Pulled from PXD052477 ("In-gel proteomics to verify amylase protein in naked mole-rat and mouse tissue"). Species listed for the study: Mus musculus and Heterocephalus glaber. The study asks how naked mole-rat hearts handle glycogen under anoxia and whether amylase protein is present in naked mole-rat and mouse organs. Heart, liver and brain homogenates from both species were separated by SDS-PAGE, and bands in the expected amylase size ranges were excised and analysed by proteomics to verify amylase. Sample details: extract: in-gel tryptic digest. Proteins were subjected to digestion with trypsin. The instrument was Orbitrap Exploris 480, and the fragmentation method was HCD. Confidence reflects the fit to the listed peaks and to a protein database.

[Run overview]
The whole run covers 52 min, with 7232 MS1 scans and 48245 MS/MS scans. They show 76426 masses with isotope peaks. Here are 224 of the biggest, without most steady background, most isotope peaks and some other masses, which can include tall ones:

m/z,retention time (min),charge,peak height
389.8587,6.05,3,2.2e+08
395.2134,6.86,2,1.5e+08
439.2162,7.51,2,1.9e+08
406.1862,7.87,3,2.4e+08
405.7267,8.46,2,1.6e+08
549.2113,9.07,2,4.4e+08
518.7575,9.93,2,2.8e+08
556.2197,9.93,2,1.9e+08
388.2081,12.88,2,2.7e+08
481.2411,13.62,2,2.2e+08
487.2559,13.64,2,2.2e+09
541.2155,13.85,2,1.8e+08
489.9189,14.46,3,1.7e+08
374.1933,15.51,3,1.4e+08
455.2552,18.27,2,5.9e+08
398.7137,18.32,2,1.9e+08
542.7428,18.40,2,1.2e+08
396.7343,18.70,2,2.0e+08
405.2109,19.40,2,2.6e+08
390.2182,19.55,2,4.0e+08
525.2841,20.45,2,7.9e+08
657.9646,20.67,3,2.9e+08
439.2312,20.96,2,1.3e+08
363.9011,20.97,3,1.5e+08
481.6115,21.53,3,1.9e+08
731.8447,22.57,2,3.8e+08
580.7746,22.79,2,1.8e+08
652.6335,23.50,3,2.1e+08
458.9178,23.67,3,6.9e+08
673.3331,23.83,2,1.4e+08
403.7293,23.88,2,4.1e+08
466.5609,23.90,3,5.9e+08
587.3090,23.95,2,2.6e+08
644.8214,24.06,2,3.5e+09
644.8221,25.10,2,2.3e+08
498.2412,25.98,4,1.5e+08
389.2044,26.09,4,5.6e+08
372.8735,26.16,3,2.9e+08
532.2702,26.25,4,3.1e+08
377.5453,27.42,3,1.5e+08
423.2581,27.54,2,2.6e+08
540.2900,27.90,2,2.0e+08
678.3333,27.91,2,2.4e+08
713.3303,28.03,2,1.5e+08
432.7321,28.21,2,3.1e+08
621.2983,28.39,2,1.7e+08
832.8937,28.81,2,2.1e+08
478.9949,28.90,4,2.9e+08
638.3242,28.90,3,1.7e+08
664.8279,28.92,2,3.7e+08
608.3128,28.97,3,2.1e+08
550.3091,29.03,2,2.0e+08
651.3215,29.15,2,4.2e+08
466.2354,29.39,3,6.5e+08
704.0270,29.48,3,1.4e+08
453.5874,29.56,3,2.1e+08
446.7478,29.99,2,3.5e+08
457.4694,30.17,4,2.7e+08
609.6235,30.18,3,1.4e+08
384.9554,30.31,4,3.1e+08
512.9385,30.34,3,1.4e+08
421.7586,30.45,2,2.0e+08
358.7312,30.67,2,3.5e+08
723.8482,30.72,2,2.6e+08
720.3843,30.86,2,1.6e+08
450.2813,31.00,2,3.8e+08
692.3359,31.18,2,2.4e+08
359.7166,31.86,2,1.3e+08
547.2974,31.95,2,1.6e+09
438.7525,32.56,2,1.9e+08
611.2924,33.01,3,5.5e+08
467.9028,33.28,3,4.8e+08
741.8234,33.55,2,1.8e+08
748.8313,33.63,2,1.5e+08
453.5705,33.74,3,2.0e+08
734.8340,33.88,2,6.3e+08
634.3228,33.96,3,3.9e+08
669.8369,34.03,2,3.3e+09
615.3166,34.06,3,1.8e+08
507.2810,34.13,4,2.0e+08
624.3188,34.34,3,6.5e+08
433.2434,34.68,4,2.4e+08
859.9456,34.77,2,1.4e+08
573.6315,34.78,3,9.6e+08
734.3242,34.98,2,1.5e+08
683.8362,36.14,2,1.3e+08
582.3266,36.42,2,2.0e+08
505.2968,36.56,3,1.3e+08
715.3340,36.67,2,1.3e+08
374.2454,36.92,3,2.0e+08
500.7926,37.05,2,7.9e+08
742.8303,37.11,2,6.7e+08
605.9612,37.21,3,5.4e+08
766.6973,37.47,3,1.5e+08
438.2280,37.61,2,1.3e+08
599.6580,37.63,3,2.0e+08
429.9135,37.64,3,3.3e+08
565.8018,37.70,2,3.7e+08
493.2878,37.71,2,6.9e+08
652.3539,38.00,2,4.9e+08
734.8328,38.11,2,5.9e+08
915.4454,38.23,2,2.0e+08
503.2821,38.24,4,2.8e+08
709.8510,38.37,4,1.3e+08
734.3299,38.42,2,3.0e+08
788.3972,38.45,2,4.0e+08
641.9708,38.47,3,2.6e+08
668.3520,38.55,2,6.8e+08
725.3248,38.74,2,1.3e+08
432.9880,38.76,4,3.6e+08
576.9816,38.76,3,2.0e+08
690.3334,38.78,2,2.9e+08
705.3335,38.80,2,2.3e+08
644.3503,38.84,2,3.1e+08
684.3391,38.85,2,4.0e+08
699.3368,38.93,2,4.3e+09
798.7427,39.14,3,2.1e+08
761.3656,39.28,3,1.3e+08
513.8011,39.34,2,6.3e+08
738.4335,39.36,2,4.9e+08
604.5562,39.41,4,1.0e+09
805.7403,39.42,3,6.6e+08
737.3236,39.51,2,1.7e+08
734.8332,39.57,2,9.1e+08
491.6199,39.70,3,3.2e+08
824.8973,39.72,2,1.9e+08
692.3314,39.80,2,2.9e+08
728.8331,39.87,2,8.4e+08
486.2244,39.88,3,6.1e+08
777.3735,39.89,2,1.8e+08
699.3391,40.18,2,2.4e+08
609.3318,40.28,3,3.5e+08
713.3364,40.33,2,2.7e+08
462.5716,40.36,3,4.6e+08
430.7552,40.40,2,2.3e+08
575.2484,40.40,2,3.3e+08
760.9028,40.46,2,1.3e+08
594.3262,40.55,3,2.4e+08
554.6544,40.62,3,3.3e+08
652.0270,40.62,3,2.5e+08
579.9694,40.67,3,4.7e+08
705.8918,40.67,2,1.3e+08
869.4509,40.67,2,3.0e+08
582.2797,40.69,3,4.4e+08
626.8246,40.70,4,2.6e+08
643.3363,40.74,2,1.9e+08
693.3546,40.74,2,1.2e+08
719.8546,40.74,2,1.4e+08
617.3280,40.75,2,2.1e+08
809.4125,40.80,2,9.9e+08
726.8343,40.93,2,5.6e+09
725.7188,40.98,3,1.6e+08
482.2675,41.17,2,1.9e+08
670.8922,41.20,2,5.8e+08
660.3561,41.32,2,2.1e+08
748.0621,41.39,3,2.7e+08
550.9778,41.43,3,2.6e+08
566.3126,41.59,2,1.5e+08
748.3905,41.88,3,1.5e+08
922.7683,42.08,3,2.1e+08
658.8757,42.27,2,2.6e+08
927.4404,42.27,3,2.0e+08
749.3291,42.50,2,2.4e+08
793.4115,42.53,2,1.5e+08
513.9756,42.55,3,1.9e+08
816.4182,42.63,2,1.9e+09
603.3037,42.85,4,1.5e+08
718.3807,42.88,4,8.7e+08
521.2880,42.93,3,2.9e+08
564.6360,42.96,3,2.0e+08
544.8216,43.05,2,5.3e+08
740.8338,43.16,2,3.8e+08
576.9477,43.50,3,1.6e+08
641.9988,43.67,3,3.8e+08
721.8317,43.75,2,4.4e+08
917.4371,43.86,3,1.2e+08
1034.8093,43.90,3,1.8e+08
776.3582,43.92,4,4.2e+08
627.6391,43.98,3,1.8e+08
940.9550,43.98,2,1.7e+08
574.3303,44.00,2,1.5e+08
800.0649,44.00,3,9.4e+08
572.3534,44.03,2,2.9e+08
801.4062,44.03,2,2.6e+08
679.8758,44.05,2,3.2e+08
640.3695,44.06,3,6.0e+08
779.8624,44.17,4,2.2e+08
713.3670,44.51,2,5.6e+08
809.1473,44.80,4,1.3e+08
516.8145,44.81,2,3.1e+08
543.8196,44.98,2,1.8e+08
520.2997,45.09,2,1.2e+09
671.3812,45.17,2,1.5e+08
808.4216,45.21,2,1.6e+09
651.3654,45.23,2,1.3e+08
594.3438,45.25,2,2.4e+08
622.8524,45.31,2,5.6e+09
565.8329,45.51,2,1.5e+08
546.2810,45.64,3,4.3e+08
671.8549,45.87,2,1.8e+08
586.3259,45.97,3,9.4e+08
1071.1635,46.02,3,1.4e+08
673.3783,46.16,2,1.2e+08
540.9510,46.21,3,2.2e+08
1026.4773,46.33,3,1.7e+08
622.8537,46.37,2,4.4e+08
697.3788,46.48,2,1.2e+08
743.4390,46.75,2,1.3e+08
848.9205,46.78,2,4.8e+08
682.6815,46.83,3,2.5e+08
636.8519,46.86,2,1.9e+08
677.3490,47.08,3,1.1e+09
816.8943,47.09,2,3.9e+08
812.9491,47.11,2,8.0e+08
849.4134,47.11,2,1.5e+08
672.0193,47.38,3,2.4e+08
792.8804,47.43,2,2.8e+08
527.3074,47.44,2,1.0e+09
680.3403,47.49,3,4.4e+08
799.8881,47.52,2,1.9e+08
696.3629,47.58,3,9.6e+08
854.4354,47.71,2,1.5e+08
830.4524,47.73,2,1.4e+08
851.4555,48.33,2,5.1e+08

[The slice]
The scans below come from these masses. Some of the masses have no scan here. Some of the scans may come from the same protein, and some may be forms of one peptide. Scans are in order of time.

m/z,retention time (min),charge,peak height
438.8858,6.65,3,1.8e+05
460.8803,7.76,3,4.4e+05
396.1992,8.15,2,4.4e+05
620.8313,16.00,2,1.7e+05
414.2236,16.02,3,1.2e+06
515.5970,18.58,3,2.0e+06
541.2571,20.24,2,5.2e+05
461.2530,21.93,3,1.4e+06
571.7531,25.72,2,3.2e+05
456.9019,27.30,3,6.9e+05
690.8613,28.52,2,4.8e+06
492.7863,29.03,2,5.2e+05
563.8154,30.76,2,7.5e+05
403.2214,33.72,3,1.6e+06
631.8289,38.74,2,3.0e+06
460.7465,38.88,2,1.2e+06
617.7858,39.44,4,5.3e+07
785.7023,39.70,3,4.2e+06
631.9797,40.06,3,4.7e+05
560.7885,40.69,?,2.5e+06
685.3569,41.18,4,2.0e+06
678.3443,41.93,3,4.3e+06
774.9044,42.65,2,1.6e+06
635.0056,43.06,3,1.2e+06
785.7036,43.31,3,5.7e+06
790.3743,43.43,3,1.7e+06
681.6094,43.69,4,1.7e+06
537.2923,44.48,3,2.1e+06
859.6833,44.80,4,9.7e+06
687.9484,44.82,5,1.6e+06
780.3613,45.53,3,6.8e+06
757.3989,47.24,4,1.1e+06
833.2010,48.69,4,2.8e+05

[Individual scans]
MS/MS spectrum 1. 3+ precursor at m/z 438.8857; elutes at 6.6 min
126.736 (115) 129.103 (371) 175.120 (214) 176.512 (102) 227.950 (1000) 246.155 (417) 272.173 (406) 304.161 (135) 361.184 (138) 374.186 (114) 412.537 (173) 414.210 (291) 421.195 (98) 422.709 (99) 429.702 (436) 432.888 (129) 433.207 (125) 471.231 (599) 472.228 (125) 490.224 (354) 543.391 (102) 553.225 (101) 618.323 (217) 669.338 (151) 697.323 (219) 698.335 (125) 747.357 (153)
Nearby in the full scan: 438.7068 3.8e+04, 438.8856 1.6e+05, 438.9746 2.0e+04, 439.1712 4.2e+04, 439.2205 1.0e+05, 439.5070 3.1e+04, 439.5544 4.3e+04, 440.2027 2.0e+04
Fragment ions: 471.231 = b5 | 246.155 = y2 | 490.224 = y4 | 414.210 = b4 | 697.323 = b7 | 618.323 = y5 | 175.120 = y1 | 747.357 = y6 | 361.184 = y3 | 432.888 = parent-18^3 | 433.207 = parent-17^3 | 374.186 = y6^2 | 422.709 = y7^2
Call: ARADGPEKEDAR - secure, 99%

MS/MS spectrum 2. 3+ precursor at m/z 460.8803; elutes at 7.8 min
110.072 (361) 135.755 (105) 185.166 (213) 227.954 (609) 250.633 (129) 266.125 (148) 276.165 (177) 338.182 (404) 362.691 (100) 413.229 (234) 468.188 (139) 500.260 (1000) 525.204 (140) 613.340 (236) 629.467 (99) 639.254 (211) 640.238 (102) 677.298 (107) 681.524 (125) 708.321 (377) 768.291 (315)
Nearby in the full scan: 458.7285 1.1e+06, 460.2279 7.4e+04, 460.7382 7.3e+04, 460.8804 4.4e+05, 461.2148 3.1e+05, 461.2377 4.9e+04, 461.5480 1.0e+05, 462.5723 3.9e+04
Fragment ions: 500.260 = y4 | 338.182 = int ISH | 110.072 = immonium H | 768.291 = b7 | 613.340 = y5 | 413.229 = y3 | 639.254 = b6 | 276.165 = y2 | 266.125 = b2 | 525.204 = b5 | 468.188 = b4 | 250.633 = y4^2 | 362.691 = y6-18^2
Call: HQSDGNEISHTR - secure, 99%

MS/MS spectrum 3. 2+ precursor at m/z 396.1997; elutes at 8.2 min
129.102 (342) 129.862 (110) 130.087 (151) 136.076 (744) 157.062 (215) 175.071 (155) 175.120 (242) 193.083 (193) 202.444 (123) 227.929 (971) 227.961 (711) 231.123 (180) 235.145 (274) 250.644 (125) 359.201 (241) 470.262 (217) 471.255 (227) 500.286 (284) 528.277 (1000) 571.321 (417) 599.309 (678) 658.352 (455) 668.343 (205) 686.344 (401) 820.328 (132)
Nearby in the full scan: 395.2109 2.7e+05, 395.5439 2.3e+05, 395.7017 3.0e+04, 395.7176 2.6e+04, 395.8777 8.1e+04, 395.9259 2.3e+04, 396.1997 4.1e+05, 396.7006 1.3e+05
Fragment ions: 528.277 = b4 | 599.309 = b5 | 658.352 = a6 | 571.321 = a5 | 686.344 = b6 | 500.286 = a4 | 668.343 = b6-18 | 193.083 = y2 | 175.071 = y2-18
Call: LREEASS - probable, 90%

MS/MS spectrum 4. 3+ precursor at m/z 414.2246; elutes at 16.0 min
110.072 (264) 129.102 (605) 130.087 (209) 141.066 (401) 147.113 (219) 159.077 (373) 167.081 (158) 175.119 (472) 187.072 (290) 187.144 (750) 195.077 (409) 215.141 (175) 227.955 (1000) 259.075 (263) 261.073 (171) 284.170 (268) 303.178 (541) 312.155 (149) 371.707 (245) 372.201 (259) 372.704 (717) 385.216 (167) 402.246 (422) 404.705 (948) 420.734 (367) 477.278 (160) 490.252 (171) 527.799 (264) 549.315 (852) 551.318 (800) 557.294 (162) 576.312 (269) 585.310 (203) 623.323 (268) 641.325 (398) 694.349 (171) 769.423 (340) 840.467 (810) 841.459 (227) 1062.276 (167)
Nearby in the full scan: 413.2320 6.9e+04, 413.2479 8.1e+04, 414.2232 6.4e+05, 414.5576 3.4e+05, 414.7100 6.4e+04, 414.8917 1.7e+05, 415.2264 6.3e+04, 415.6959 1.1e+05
Fragment ions: 840.467 = y7 | 129.102 = y1-18 | 641.325 = y5 | 420.734 = y7^2 | 769.423 = y6 | 576.312 = y10-18^2 | 284.170 = y2 | 623.323 = y5-18 | 110.072 = immonium H | 147.113 = y1 | 130.087 = y1-17 | 585.310 = y10^2 | 385.216 = y6^2
Call: ALESAKDEIHK - secure, 99%

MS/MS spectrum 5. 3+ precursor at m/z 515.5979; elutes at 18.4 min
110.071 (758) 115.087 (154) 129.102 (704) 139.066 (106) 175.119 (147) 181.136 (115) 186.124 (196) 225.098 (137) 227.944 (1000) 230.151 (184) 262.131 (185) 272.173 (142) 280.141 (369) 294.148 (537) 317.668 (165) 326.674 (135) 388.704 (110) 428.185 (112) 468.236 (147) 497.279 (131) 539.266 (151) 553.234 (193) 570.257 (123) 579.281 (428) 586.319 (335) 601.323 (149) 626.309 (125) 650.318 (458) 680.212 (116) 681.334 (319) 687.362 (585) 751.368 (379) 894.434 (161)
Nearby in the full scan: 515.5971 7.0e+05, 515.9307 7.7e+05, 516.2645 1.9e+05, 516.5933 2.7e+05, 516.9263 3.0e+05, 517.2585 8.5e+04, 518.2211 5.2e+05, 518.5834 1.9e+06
Fragment ions: 110.071 = immonium H | 129.102 = y1-18 | 294.148 = y2 | 650.318 = y6 | 579.281 = y5 | 751.368 = y7 | 280.141 = b3 | 586.319 = y6-64 | 681.334 = b7 | 186.124 = int GK | 553.234 = b6 | 262.131 = b3-18 | 230.151 = y2-64 | 115.087 = a2 | 468.236 = y13^3 | 225.098 = int HS | 626.309 = b13^2 | 388.704 = b8-18^2 | 139.066 = y2-17^2
Call: AAHSEGKITAGLDM[Oxidation]K - secure, 99%

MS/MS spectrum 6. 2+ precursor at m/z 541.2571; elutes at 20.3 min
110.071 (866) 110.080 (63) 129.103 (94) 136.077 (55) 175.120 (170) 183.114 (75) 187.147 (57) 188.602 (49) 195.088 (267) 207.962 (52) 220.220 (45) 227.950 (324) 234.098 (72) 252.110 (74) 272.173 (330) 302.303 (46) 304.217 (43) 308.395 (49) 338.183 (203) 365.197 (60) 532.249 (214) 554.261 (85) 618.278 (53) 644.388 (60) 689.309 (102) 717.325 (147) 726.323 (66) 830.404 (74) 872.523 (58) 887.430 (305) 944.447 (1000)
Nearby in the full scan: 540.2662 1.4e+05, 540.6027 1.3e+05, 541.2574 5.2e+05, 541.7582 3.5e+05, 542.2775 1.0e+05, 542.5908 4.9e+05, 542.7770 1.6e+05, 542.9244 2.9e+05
Fragment ions: 944.447 = y8 | 110.071 = immonium H | 887.430 = y7 | 195.088 = b2 | 532.249 = parent-18^2 | 338.183 = y2 | 175.120 = y1 | 717.325 = y5 | 554.261 = y4 | 830.404 = y6 | 252.110 = b3 | 234.098 = b3-18 | 726.323 = b7-18 | 365.197 = b4 | 136.077 = immonium Y
Call: HGGLYSEYR - secure, 99%

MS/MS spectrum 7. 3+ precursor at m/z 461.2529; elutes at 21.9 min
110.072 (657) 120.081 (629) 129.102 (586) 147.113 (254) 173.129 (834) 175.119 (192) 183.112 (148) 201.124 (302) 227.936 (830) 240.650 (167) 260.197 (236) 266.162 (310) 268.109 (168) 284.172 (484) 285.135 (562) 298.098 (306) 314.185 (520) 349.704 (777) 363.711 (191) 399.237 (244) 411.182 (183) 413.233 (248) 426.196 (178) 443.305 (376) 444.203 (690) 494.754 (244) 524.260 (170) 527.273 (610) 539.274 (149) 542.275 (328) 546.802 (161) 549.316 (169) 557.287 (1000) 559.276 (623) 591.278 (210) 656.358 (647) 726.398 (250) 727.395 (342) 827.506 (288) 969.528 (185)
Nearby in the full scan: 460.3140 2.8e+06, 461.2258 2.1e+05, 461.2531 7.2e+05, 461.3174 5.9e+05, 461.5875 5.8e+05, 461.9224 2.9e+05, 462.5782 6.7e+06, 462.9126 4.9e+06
Fragment ions: 557.287 = y4 | 444.203 = y3 | 110.072 = immonium H | 656.358 = y5 | 120.081 = immonium F | 129.102 = y1-18 | 285.135 = b2 | 284.172 = y2 | 727.395 = y6 | 542.275 = b4 | 266.162 = y2-18 | 298.098 = int C[Carbamidomethyl]H | 147.113 = y1 | 726.398 = b6 | 413.233 = b3 | 969.528 = y8 | 411.182 = int LC[Carbamidomethyl]H | 426.196 = y3-18 | 524.260 = b4-18 | 549.316 = y9^2 | 539.274 = y4-18
Call: FHKEIAVLC[Carbamidomethyl]HK - secure, 99%

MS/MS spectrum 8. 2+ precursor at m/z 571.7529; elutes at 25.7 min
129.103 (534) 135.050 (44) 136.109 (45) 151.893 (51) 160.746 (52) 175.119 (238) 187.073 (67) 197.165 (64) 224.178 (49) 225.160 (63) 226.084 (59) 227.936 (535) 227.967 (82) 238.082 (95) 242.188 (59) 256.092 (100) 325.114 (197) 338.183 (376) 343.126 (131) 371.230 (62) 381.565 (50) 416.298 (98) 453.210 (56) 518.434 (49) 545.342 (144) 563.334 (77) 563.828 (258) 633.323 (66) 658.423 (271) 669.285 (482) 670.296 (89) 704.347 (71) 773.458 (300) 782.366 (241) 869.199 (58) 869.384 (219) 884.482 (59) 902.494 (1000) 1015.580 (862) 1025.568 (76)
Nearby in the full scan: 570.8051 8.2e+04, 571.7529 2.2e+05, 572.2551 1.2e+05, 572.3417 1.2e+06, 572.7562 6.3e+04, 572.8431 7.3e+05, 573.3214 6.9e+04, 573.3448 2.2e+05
Fragment ions: 669.285 = y5 | 338.183 = y2 | 782.366 = y6 | 175.119 = y1 | 343.126 = b4-18 | 256.092 = b3-18 | 187.073 = b2 | 453.210 = y3
Call: [Acetyl]-GSSSLSEDYR - secure, 99%

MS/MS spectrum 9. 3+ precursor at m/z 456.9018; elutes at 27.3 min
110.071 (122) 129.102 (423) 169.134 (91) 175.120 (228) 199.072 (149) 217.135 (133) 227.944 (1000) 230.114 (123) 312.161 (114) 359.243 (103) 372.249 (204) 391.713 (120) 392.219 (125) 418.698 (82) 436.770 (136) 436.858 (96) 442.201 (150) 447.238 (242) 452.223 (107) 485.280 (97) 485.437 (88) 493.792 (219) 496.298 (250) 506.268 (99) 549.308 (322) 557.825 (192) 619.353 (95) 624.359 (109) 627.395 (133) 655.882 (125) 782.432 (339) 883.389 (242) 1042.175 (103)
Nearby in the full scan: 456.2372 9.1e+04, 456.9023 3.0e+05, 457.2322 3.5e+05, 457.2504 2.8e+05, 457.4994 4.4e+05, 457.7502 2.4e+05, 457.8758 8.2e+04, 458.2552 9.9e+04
Fragment ions: 782.432 = y7 | 496.298 = y4 | 447.238 = y8-17^2 | 175.120 = y1 | 110.071 = immonium H | 391.713 = y7^2 | 624.359 = y5 | 359.243 = y3 | 506.268 = y9^2
Call: EDITQSAQHALR - secure, 99%

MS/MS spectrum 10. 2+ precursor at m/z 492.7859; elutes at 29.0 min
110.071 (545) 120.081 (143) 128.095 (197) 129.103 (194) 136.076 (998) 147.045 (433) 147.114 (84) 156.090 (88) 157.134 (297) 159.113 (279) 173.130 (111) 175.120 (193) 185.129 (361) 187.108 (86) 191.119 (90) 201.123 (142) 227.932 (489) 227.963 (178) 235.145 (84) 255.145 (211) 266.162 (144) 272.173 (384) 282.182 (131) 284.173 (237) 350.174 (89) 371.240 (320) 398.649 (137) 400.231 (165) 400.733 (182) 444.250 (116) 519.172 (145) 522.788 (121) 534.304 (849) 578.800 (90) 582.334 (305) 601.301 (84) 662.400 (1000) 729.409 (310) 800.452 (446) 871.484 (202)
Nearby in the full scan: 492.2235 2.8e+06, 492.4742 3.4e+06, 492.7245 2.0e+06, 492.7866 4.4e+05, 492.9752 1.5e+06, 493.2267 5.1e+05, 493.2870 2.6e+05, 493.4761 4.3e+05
Fragment ions: 110.071 = immonium H | 800.452 = y7 | 185.129 = b2 | 729.409 = y6 | 582.334 = y5 | 157.134 = a2 | 284.173 = y2 | 871.484 = y8 | 129.103 = y1-18 | 400.733 = y7^2 | 266.162 = y2-18 | 120.081 = immonium F | 147.114 = y1
Call: LAAFGQLHK - probable, 95%

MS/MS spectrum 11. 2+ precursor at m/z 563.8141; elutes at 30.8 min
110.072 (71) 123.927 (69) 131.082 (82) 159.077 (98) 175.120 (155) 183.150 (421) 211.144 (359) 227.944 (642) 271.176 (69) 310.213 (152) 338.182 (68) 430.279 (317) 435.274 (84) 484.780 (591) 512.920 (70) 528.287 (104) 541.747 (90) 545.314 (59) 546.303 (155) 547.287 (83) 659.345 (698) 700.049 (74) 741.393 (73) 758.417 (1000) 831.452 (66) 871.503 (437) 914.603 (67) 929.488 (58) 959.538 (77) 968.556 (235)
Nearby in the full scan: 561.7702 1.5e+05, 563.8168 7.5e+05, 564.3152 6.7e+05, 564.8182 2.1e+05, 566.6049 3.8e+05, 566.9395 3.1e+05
Fragment ions: 758.417 = y7 | 659.345 = y6 | 484.780 = y9^2 | 871.503 = y8 | 183.150 = int PL-28 | 211.144 = int PL | 430.279 = y4 | 968.556 = y9 | 175.120 = y1 | 310.213 = int PLV | 159.077 = b2 | 131.082 = a2 | 741.393 = y7-17
Call: ASPLVNDGVVR - secure, 99%

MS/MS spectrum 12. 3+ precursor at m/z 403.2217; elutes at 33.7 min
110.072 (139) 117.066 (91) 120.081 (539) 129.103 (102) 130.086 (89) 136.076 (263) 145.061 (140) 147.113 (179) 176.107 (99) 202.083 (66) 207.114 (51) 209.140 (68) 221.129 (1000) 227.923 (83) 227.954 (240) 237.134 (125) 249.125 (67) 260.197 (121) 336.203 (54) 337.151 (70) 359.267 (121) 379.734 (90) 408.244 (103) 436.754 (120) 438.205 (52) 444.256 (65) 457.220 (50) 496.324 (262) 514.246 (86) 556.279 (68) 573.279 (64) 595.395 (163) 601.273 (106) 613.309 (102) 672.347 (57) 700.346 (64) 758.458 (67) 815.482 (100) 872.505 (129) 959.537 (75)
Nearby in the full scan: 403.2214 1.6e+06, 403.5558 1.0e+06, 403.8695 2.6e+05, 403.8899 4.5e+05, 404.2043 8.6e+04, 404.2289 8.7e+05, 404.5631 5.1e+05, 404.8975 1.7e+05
Fragment ions: 221.129 = a2 | 120.081 = immonium F | 136.076 = immonium Y | 496.324 = y4 | 147.113 = y1 | 595.395 = y5 | 145.061 = int SG | 110.072 = immonium H | 872.505 = y8 | 237.134 = int VH | 359.267 = y3 | 260.197 = y2 | 436.754 = y8^2 | 408.244 = y7^2 | 129.103 = y1-18 | 815.482 = y7 | 117.066 = int SG-28 | 379.734 = y6^2 | 130.086 = y1-17 | 959.537 = y9 | 209.140 = int VH-28 | 249.125 = b2 | 758.458 = y6 | 202.083 = int SGG | 336.203 = int VHV | 457.220 = int GYVH
Call: TFSGGYVHVLK - secure, 99%

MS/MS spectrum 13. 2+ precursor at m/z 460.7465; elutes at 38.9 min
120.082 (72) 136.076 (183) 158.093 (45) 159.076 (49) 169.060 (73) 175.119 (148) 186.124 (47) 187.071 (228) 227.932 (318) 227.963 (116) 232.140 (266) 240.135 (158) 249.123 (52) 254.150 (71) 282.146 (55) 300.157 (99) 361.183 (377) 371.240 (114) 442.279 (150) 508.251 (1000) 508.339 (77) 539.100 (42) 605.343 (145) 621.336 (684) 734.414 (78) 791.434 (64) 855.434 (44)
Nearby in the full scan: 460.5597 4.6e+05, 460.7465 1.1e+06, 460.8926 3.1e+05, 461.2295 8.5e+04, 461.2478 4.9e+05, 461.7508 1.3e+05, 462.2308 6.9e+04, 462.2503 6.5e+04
Fragment ions: 508.251 = y4 | 621.336 = y5 | 361.183 = y3 | 232.140 = y2 | 187.071 = b2 | 175.119 = y1 | 300.157 = b3 | 734.414 = y6 | 169.060 = b2-18 | 120.082 = immonium F | 791.434 = y7 | 282.146 = b3-18 | 159.076 = a2 | 158.093 = y1-17
Call: EGLLFEGR - secure, 99%

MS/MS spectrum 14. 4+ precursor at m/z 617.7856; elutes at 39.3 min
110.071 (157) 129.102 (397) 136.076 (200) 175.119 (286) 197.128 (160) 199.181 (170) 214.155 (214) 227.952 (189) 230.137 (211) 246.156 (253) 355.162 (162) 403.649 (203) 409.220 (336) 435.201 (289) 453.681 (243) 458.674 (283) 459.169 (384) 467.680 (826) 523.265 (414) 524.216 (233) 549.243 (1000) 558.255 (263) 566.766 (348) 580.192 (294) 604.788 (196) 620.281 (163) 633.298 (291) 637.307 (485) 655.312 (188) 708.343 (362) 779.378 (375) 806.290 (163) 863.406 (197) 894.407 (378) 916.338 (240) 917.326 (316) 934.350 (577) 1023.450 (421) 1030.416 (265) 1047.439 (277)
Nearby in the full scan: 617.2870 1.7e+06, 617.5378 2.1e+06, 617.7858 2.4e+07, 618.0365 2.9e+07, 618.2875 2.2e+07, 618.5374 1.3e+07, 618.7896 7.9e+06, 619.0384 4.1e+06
Fragment ions: none made
Call: unidentified

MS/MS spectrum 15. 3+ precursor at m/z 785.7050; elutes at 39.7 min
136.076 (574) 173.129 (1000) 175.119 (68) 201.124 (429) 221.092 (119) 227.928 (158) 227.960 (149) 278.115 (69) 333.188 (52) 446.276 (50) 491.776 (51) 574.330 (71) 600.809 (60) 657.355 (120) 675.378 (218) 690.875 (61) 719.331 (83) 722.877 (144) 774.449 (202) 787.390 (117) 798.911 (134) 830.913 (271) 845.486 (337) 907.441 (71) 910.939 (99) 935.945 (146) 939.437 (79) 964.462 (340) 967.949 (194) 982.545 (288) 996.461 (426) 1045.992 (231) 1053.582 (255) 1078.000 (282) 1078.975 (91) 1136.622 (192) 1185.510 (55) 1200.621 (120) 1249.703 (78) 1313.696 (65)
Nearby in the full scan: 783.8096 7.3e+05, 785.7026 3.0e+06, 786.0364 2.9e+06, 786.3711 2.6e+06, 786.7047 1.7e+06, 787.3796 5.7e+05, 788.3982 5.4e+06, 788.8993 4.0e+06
Fragment ions: 173.129 = a2 | 136.076 = immonium Y | 201.124 = b2 | 996.461 = y19^2 | 964.462 = y19-64^2 | 845.486 = y8 | 982.545 = y9 | 1078.000 = y20^2 | 830.913 = y15^2 | 1053.582 = y10 | 1045.992 = y20-64^2 | 675.378 = y6 | 774.449 = y7 | 967.949 = y18^2 | 1136.622 = y11-64 | 935.945 = y18-64^2 | 722.877 = y13^2 | 798.911 = y15-64^2 | 657.355 = y12^2 | 1200.621 = y11 | 221.092 = int YG | 787.390 = y14^2 | 910.939 = y16^2 | 939.437 = y17^2 | 1249.703 = y12-64 | 574.330 = y5 | 907.441 = y17-64^2 | 278.115 = int YGG | 175.119 = y1 | 1313.696 = y12 | 690.875 = y13-64^2 | 600.809 = y11^2 | 333.188 = y3 | 491.776 = y9^2 | 446.276 = y4
Call: TVYGGGC[Carbamidomethyl]SEMLM[Oxidation]AHAVTQLASR - secure, 99%

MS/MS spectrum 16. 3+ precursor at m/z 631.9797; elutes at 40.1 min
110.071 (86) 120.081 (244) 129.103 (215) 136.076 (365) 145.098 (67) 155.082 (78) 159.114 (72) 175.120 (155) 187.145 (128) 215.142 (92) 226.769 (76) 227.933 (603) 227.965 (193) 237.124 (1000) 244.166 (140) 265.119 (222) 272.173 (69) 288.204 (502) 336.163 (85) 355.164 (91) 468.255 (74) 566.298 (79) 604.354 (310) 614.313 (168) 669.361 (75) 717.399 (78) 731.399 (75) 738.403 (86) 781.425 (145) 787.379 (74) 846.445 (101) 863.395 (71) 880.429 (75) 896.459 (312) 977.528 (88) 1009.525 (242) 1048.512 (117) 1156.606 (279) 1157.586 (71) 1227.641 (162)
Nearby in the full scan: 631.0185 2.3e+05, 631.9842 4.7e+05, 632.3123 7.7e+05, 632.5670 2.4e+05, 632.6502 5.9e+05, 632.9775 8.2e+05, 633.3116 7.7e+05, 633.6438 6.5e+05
Fragment ions: 237.124 = a2 | 288.204 = y2 | 136.076 = immonium Y | 896.459 = y7 | 1156.606 = y9 | 120.081 = immonium F | 1009.525 = y8 | 265.119 = b2 | 1227.641 = y10 | 175.120 = y1 | 781.425 = y6 | 566.298 = y4
Call: TYATTEAFIDSKYDIR - secure, 99%

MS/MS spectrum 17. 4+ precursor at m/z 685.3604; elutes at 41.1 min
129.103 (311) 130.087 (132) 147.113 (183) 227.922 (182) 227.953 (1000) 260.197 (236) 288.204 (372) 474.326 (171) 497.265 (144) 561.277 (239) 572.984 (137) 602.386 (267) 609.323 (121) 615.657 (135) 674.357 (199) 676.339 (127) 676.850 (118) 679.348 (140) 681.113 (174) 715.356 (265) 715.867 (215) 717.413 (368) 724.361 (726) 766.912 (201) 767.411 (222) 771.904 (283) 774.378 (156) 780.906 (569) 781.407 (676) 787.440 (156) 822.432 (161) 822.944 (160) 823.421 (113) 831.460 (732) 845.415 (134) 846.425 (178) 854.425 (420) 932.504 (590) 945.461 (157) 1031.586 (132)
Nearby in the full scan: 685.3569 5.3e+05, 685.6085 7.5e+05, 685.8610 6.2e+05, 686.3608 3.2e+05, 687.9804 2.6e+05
Fragment ions: 831.460 = y8 | 724.361 = b14^2 | 781.407 = b15^2 isotope | 932.504 = y9 | 780.906 = b15^2 | 854.425 = b16^2 | 717.413 = y7 | 129.103 = y1-18 | 771.904 = b15-18^2 | 602.386 = y6 | 715.356 = b14-18^2 | 561.277 = b5 | 260.197 = y2 | 674.357 = b6 | 147.113 = y1 | 681.113 = parent-17^4 | 474.326 = y4 | 787.440 = b7 | 774.378 = y15-17^2 | 845.415 = b16-18^2 | 130.087 = y1-17 | 1031.586 = y10
Call: GM[Oxidation]DKILLSSGRDASLM[Oxidation]VTNDGATILK - secure, 99%

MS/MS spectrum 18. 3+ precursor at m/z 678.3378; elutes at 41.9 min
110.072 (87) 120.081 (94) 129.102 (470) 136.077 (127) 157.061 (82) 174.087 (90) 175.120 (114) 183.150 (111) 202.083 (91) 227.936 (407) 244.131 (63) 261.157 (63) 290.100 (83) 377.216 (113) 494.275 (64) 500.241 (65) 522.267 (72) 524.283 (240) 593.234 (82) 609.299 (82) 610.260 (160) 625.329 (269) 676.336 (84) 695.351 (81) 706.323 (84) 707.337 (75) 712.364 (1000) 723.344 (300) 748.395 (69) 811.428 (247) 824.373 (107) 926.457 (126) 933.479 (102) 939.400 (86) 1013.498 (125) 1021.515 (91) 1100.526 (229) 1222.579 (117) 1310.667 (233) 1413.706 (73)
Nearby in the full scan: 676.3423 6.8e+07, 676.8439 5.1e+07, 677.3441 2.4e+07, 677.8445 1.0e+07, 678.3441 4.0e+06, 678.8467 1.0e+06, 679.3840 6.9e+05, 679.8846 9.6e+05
Fragment ions: 712.364 = y6 | 723.344 = b7 | 625.329 = y5 | 811.428 = y7 | 524.283 = y4 | 1310.667 = y12 | 1100.526 = y10 | 610.260 = b6 | 926.457 = y8 | 1013.498 = y9 | 1222.579 = b12 | 175.120 = y1 | 377.216 = y3 | 933.479 = b9 | 120.081 = immonium F | 202.083 = b2 | 174.087 = a2 | 110.072 = immonium H | 706.323 = b7-17 | 290.100 = int SSD | 593.234 = b6-17 | 695.351 = a7 | 500.241 = int PISSD
Call: NSGDVHLPISSDVSTFTTR - secure, 99%

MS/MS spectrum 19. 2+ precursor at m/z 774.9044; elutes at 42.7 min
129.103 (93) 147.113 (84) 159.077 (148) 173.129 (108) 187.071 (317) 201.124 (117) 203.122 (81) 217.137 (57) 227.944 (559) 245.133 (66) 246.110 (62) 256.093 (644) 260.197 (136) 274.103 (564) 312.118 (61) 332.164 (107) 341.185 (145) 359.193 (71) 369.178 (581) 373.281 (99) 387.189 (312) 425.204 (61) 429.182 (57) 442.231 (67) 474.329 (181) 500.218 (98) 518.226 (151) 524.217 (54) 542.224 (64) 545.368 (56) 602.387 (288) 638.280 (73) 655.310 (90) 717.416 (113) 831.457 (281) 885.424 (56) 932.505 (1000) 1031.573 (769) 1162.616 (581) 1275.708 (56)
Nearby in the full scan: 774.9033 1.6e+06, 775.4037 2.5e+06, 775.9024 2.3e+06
Against scan 17, the neutral mass is about 1189.62 Da lighter. Shared peaks include that scan's y1, y2, y4, y6, y7, y8, y9 and y10.
Fragment ions: 932.505 = y9 | 1031.573 = y10 | 256.093 = b3-18 | 369.178 = b4-18 | 1162.616 = y11 | 274.103 = b3 | 187.071 = b2 | 387.189 = b4 | 602.387 = y6 | 831.457 = y8 | 474.329 = y4 | 518.226 = b5 | 159.077 = a2 | 260.197 = y2 | 201.124 = int SL | 717.416 = y7 | 173.129 = int SL-28 | 332.164 = int SLM | 373.281 = y3 | 500.218 = b5-18 | 129.103 = y1-18 | 147.113 = y1 | 359.193 = a4 | 245.133 = int LM | 246.110 = a3 | 217.137 = int LM-28 | 1275.708 = y12 | 545.368 = y5
Call: DASLMVTNDGATILK - secure, 99%

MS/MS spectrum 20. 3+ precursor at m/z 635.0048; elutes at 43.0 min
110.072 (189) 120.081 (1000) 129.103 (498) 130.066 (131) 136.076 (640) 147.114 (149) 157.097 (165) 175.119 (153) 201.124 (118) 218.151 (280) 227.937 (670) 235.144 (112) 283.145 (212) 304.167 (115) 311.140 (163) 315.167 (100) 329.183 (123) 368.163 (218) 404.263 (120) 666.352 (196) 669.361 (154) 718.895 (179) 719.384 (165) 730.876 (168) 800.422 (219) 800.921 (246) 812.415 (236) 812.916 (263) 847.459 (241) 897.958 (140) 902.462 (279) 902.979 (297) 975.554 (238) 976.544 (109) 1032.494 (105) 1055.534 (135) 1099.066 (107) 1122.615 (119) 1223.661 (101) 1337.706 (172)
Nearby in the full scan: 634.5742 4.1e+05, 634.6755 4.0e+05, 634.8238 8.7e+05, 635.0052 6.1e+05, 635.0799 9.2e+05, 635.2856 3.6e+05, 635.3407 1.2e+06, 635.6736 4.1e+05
Fragment ions: 120.081 = immonium F | 136.076 = immonium Y | 129.103 = a2 | 218.151 = y2 | 902.462 = y16^2 | 800.921 = y14^2 isotope | 847.459 = y8 | 975.554 = y9 | 800.422 = y14^2 | 368.163 = int GFY | 283.145 = int FY-28 | 718.895 = y13^2 | 1337.706 = y12 | 157.097 = b2 | 311.140 = int FY | 669.361 = y12^2 | 147.114 = y1 | 329.183 = y3-18 | 1122.615 = y10 | 201.124 = y2-17 | 304.167 = b3 | 1223.661 = y11 | 315.167 = int VNT
Call: VGFYVNTFKNVSSLEAK - secure, 99%

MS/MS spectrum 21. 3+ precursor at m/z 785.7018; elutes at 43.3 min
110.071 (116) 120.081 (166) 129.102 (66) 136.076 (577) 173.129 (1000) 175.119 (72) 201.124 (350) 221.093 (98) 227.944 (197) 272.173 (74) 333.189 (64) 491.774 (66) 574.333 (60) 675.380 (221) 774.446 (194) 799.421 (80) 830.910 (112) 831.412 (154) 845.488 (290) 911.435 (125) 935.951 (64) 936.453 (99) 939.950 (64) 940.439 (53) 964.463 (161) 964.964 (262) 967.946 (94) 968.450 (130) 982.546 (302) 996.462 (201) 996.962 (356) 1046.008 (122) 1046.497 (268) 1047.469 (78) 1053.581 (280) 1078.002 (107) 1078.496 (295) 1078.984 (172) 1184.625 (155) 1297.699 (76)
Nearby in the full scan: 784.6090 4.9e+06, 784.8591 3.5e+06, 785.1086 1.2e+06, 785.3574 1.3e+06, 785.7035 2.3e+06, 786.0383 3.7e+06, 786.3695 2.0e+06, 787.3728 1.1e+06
Same precursor as scan 15, but 4 min later. A modification may sit on another residue here, which would move the fragments between the two sites. Shared peaks include scan 15's y8, y9, y9^2, y10, y15^2, y18^2, y19^2 and y20^2.
Fragment ions: 173.129 = a2 | 136.076 = immonium Y | 996.962 = y19^2 isotope | 201.124 = b2 | 982.546 = y9 | 845.488 = y8 | 1053.581 = y10 | 964.964 = y19-64^2 isotope | 675.380 = y6 | 996.462 = y19^2 | 774.446 = y7 | 964.463 = y19-64^2 | 1184.625 = y11 | 831.412 = y15^2 isotope | 968.450 = y18^2 isotope | 110.071 = immonium H | 830.910 = y15^2 | 1078.002 = y20^2 | 936.453 = y18-64^2 isotope | 221.093 = int YG | 967.946 = y18^2 | 1047.469 = b20^2 | 1297.699 = y12 | 175.119 = y1 | 491.774 = y9^2 | 935.951 = y18-64^2 | 333.189 = y3 | 574.333 = y5
Call: TVYGGGC[Carbamidomethyl]SEM[Oxidation]LMAHAVTQLASR - secure, 99%

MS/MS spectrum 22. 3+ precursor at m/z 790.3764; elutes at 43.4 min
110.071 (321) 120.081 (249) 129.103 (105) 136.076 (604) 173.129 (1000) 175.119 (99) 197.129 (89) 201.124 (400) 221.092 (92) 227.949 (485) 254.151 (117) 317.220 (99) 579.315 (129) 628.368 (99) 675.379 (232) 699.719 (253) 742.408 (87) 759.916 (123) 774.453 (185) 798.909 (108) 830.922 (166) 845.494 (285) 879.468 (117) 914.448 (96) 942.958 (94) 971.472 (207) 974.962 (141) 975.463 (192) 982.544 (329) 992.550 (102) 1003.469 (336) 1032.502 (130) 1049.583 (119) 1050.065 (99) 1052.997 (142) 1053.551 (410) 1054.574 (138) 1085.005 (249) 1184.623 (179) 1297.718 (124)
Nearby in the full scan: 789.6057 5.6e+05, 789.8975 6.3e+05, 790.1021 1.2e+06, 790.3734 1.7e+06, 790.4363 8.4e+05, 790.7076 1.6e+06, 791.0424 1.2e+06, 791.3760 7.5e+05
Against scan 15, the neutral mass is about 14.01 Da heavier. The peaks in common include scan 15's b2, y1, y6, y7, y8, y9 and y15^2. Moved by the same mass, divided by the ion's charge: scan 15's y18^2 to 974.962, y19^2 to 1003.469, y20^2 to 1085.005.
Fragment ions: 173.129 = a2 | 136.076 = immonium Y | 201.124 = b2 | 1003.469 = y19^2 | 982.544 = y9 | 110.071 = immonium H | 845.494 = y8 | 1085.005 = y20^2 | 675.379 = y6 | 971.472 = y19-64^2 | 975.463 = y18^2 isotope | 774.453 = y7 | 1184.623 = y11 | 830.922 = y15^2 | 1052.997 = y20-64^2 | 974.962 = y18^2 | 1297.718 = y12 | 175.119 = y1 | 942.958 = y18-64^2 | 221.092 = int YG
Call: TVYGGGC[Propionamide]SEM[Oxidation]LMAHAVTQLASR - favoured, 70%

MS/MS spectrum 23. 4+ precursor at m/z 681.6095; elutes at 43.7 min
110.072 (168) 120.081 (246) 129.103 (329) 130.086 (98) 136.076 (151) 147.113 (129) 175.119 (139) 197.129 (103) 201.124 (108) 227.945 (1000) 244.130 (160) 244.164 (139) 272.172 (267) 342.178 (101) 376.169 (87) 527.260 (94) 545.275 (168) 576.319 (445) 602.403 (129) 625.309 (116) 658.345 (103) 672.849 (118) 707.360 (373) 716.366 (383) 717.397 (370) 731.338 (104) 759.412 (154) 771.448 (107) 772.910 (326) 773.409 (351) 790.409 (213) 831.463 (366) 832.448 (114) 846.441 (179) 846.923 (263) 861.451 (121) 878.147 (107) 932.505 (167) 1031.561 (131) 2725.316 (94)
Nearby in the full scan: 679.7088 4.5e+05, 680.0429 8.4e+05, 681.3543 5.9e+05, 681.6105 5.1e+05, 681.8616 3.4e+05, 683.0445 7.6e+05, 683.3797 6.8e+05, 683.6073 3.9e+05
Fragment ions: 716.366 = b14^2 | 707.360 = b14-18^2 | 831.463 = y8 | 773.409 = b15^2 isotope | 129.103 = y1-18 | 772.910 = b15^2 | 846.441 = b16^2 | 545.275 = b5 | 932.505 = y9 | 1031.561 = y10 | 147.113 = y1 | 672.849 = b13^2 | 771.448 = b7 | 130.086 = y1-17 | 527.260 = b5-18
Call: GMDKILLSSGRDASLM[Oxidation]VTNDGATILK picked at isotope +1 - probable, 90%

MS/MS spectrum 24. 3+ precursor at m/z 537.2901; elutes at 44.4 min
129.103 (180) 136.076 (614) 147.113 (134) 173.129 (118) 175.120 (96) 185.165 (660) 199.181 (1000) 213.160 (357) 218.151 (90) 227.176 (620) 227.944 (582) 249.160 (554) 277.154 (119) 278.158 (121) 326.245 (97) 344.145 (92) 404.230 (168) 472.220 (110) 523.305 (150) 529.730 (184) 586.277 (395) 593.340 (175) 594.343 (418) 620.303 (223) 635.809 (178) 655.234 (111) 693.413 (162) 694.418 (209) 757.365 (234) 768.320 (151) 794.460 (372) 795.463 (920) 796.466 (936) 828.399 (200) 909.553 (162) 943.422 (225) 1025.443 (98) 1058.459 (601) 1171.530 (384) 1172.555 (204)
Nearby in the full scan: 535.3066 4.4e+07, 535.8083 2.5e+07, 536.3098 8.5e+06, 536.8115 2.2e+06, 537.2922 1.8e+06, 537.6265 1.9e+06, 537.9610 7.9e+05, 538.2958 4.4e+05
Fragment ions: 199.181 = a2 | 227.176 = b2 | 1058.459 = y9 | 586.277 = y10^2 | 1171.530 = y10 | 757.365 = y6 | 943.422 = y8 | 620.303 = y5 | 828.399 = y7 | 529.730 = y9^2 | 129.103 = y1-18 | 635.809 = y11^2 | 404.230 = y3 | 147.113 = y1 | 472.220 = y8^2 | 326.245 = int LLV | 344.145 = int IDD | 218.151 = y2
Call: ILLVIDDAHTDWAK - secure, 99%

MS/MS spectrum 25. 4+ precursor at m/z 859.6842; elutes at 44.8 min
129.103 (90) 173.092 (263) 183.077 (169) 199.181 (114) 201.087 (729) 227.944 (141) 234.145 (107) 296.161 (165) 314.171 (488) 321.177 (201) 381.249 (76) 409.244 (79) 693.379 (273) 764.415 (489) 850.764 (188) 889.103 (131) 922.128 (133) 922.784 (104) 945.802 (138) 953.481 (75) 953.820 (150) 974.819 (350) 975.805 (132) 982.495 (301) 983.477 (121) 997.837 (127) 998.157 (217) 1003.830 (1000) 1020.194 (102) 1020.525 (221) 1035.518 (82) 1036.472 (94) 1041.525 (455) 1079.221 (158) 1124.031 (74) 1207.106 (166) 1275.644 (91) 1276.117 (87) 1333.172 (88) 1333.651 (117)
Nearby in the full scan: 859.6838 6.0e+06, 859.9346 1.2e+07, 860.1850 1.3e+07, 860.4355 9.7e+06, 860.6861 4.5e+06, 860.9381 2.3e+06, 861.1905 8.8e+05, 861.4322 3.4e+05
Fragment ions: 1003.830 = y28^3 | 201.087 = b2 | 764.415 = y8 | 314.171 = b3 | 1041.525 = y29^3 | 974.819 = y27^3 | 693.379 = y7 | 173.092 = a2 | 321.177 = y3 | 850.764 = y23^3 | 183.077 = b2-18 | 1207.106 = y22^2 | 296.161 = b3-18 | 1079.221 = y30^3 | 945.802 = y26^3 | 922.128 = y25^3 | 889.103 = y24^3 | 234.145 = y2 | 1275.644 = y23^2 | 129.103 = y1-18 | 1035.518 = b19^2 | 409.244 = b4-18
Call: EALLSSAVDHGSDEVKFRQDLM[Oxidation]NIAGTTLSSK - probable, 90%

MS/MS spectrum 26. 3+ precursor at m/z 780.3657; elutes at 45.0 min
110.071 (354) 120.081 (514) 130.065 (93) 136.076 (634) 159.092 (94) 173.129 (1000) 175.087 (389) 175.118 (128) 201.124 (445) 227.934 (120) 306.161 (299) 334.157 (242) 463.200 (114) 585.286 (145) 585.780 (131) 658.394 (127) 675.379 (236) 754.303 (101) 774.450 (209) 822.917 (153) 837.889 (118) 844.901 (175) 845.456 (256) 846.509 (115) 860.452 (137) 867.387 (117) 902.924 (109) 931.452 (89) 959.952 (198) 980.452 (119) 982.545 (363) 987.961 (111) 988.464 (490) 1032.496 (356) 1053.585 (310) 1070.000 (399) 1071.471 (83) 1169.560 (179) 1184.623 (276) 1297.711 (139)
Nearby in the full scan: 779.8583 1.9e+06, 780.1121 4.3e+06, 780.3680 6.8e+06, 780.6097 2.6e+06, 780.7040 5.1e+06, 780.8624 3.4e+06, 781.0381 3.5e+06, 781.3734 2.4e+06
Relative to scan 21, the neutral mass is about 16.01 Da lighter. The peaks in common include that scan's b2, y1, y6, y7, y9, y10, y11 and y12. Shifted by that mass, divided by the ion's charge: scan 21's y15^2 to 822.917, y18^2 to 959.952, y19^2 to 988.464, y20^2 to 1070.000.
Fragment ions: 173.129 = a2 | 136.076 = immonium Y | 988.464 = y19^2 | 201.124 = b2 | 1070.000 = y20^2 | 982.545 = y9 | 110.071 = immonium H | 1053.585 = y10 | 1184.623 = y11 | 675.379 = y6 | 774.450 = y7 | 959.952 = y18^2 | 822.917 = y15^2 | 1297.711 = y12 | 175.118 = y1 | 902.924 = y16^2 | 931.452 = y17^2
Call: TVYGGGC[Carbamidomethyl]SEMLMAHAVTQLASR - probable, 90%
Likely also present: FWEVISDEHGIDPTGTYHGDSDLQLER, 4+, precursor 779.86. Ions: 334.157 = b2 | 463.200 = b3 | 658.394 = y5 | 860.452 = y7 | 1032.496 = y9 | 1169.560 = y10

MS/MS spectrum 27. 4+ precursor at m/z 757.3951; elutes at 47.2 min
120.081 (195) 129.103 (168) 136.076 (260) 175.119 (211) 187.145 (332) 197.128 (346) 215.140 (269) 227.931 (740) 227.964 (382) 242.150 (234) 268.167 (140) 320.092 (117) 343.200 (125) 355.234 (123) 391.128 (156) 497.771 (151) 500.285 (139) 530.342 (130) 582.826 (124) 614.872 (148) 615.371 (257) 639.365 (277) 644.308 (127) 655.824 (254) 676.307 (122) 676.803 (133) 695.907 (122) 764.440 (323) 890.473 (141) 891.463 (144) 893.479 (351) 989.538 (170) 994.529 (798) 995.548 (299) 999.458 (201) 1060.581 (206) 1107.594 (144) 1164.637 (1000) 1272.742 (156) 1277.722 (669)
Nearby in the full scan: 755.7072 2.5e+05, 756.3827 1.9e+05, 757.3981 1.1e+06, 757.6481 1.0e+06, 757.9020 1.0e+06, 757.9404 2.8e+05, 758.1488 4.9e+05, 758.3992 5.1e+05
Fragment ions: 1164.637 = y10 | 994.529 = y8 | 1277.722 = y11 | 893.479 = y7 | 197.128 = b2-18 | 187.145 = a2 | 764.440 = y6 | 639.365 = y11^2 | 215.140 = b2 | 242.150 = int AGL | 175.119 = y1 | 120.081 = immonium F | 391.128 = int GDM[Oxidation]A | 497.771 = y8^2 | 268.167 = b3-18 | 530.342 = y4 | 343.200 = b4 | 582.826 = y10^2 | 355.234 = int AILG | 695.907 = y12^2 | 320.092 = int GDM[Oxidation]
Call: ITAGLDM[Oxidation]KEGTIGDM[Oxidation]AILGITESFQVKR - probable, 90%

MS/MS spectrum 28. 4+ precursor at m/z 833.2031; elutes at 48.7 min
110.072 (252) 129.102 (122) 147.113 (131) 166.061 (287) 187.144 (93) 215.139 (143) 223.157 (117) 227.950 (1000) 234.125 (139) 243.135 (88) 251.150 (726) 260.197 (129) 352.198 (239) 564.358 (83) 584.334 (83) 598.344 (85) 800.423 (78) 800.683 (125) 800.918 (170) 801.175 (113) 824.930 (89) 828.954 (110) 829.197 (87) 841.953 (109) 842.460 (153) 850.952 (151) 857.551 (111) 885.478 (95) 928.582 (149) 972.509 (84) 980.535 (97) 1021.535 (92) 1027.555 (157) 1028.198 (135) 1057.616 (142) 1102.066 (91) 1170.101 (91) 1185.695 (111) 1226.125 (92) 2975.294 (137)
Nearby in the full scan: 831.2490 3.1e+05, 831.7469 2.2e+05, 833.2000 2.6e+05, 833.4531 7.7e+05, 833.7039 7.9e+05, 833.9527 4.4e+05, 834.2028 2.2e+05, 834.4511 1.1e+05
Fragment ions: 251.150 = b2 | 110.072 = immonium H | 352.198 = b3 | 842.460 = b15-18^2 isotope | 850.952 = b15^2 | 928.582 = y8 | 215.139 = int TI | 1057.616 = y9 | 147.113 = y1 | 260.197 = y2 | 129.102 = y1-18 | 223.157 = a2 | 857.551 = y7 | 1185.695 = y10 | 841.953 = b15-18^2 | 187.144 = int TI-28 | 1170.101 = y20^2 | 243.135 = int LE | 564.358 = b5 | 584.334 = y10-18^2 | 800.423 = b14^2
Call: IHTIVISVQHNEDITLEAMQEALKEQVIK - probable, 90%

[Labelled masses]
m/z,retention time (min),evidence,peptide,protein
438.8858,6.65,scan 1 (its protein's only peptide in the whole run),ARADGPEKEDAR,Lrrc47 (rests on one peptide)
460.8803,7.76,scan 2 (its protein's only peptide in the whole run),HQSDGNEISHTR,Sipa1l1 (rests on one peptide)
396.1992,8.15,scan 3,LREEASS,hexokinase (G5B184)
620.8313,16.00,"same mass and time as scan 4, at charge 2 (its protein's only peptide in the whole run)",ALESAKDEIHK,FSD2 (rests on one peptide)
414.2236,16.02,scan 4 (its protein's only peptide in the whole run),ALESAKDEIHK,FSD2 (rests on one peptide)
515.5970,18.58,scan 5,AAHSEGKITAGLDM[Oxidation]K,CCT2
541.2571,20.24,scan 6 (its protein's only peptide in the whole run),HGGLYSEYR,Cfh (rests on one peptide)
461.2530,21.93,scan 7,FHKEIAVLC[Carbamidomethyl]HK,Amph
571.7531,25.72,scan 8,[Acetyl]-GSSSLSEDYR,Spata2l
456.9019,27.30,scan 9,EDITQSAQHALR,Ilf3
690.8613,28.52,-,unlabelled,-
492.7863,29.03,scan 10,LAAFGQLHK,Ilf3
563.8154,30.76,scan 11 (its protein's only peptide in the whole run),ASPLVNDGVVR,Grsf1 (rests on one peptide)
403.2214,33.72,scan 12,TFSGGYVHVLK,Spata2l
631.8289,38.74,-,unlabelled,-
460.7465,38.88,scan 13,EGLLFEGR,hexokinase (G5B184)
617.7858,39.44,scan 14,unlabelled,-
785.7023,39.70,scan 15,TVYGGGC[Carbamidomethyl]SEMLM[Oxidation]AHAVTQLASR,CCT2
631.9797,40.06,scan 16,TYATTEAFIDSKYDIR,Syn3
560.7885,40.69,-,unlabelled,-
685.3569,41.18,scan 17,GM[Oxidation]DKILLSSGRDASLM[Oxidation]VTNDGATILK,CCT2
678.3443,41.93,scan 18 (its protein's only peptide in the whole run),NSGDVHLPISSDVSTFTTR,Picalm (rests on one peptide)
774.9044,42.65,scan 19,DASLMVTNDGATILK,CCT2
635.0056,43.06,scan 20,VGFYVNTFKNVSSLEAK,Amph
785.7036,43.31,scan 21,TVYGGGC[Carbamidomethyl]SEM[Oxidation]LMAHAVTQLASR,CCT2
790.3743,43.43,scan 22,TVYGGGC[Propionamide]SEM[Oxidation]LMAHAVTQLASR (uncertain),"CCT2, if the peptide is right"
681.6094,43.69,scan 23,GMDKILLSSGRDASLM[Oxidation]VTNDGATILK picked at isotope +1,CCT2
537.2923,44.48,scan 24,ILLVIDDAHTDWAK,Syn3
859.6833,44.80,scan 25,EALLSSAVDHGSDEVKFRQDLM[Oxidation]NIAGTTLSSK,CCT2
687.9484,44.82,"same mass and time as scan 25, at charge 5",EALLSSAVDHGSDEVKFRQDLM[Oxidation]NIAGTTLSSK,CCT2
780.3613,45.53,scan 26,TVYGGGC[Carbamidomethyl]SEMLMAHAVTQLASR,CCT2
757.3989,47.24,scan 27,ITAGLDM[Oxidation]KEGTIGDM[Oxidation]AILGITESFQVKR,CCT2
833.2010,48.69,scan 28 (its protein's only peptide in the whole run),IHTIVISVQHNEDITLEAMQEALKEQVIK,Mat1a (rests on one peptide)

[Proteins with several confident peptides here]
- Scans 3 and 13: 2 peptides of hexokinase (GW7_10633, G5B184, Heterocephalus glaber). These scans cover residues 453-460 and 1048-1054 of its 1054 residues.
- Scans 5, 15, 17, 19, 21, 23, 25, 26 and 27: 6 peptides of T-complex protein 1 subunit beta (CCT2, A0A0P6JGG8, Heterocephalus glaber). These scans cover residues 47-72, 139-170, 406-427 and 467-501 of its 535 residues. Scan 22 may belong here too.
- Scans 7 and 20: 2 peptides of Amphiphysin (Amph, Q7TQF7, Mus musculus). These scans cover residues 199-226 of its 686 residues.
- Scans 8 and 12: 2 peptides of Spermatogenesis-associated protein 2-like protein (Spata2l, Q8BNN1, Mus musculus). These scans cover residues 2-11 and 102-112 of its 426 residues.
- Scans 9 and 10: 2 peptides of Interleukin enhancer-binding factor 3 isoform X1 (Ilf3, A0AAX6Q5S5, Heterocephalus glaber). These scans cover residues 325-345 of its 912 residues.
- Scans 16 and 24: 2 peptides of Synapsin-3 (Syn3, G5BPE4, Heterocephalus glaber). These scans cover residues 93-106 and 278-293 of its 578 residues.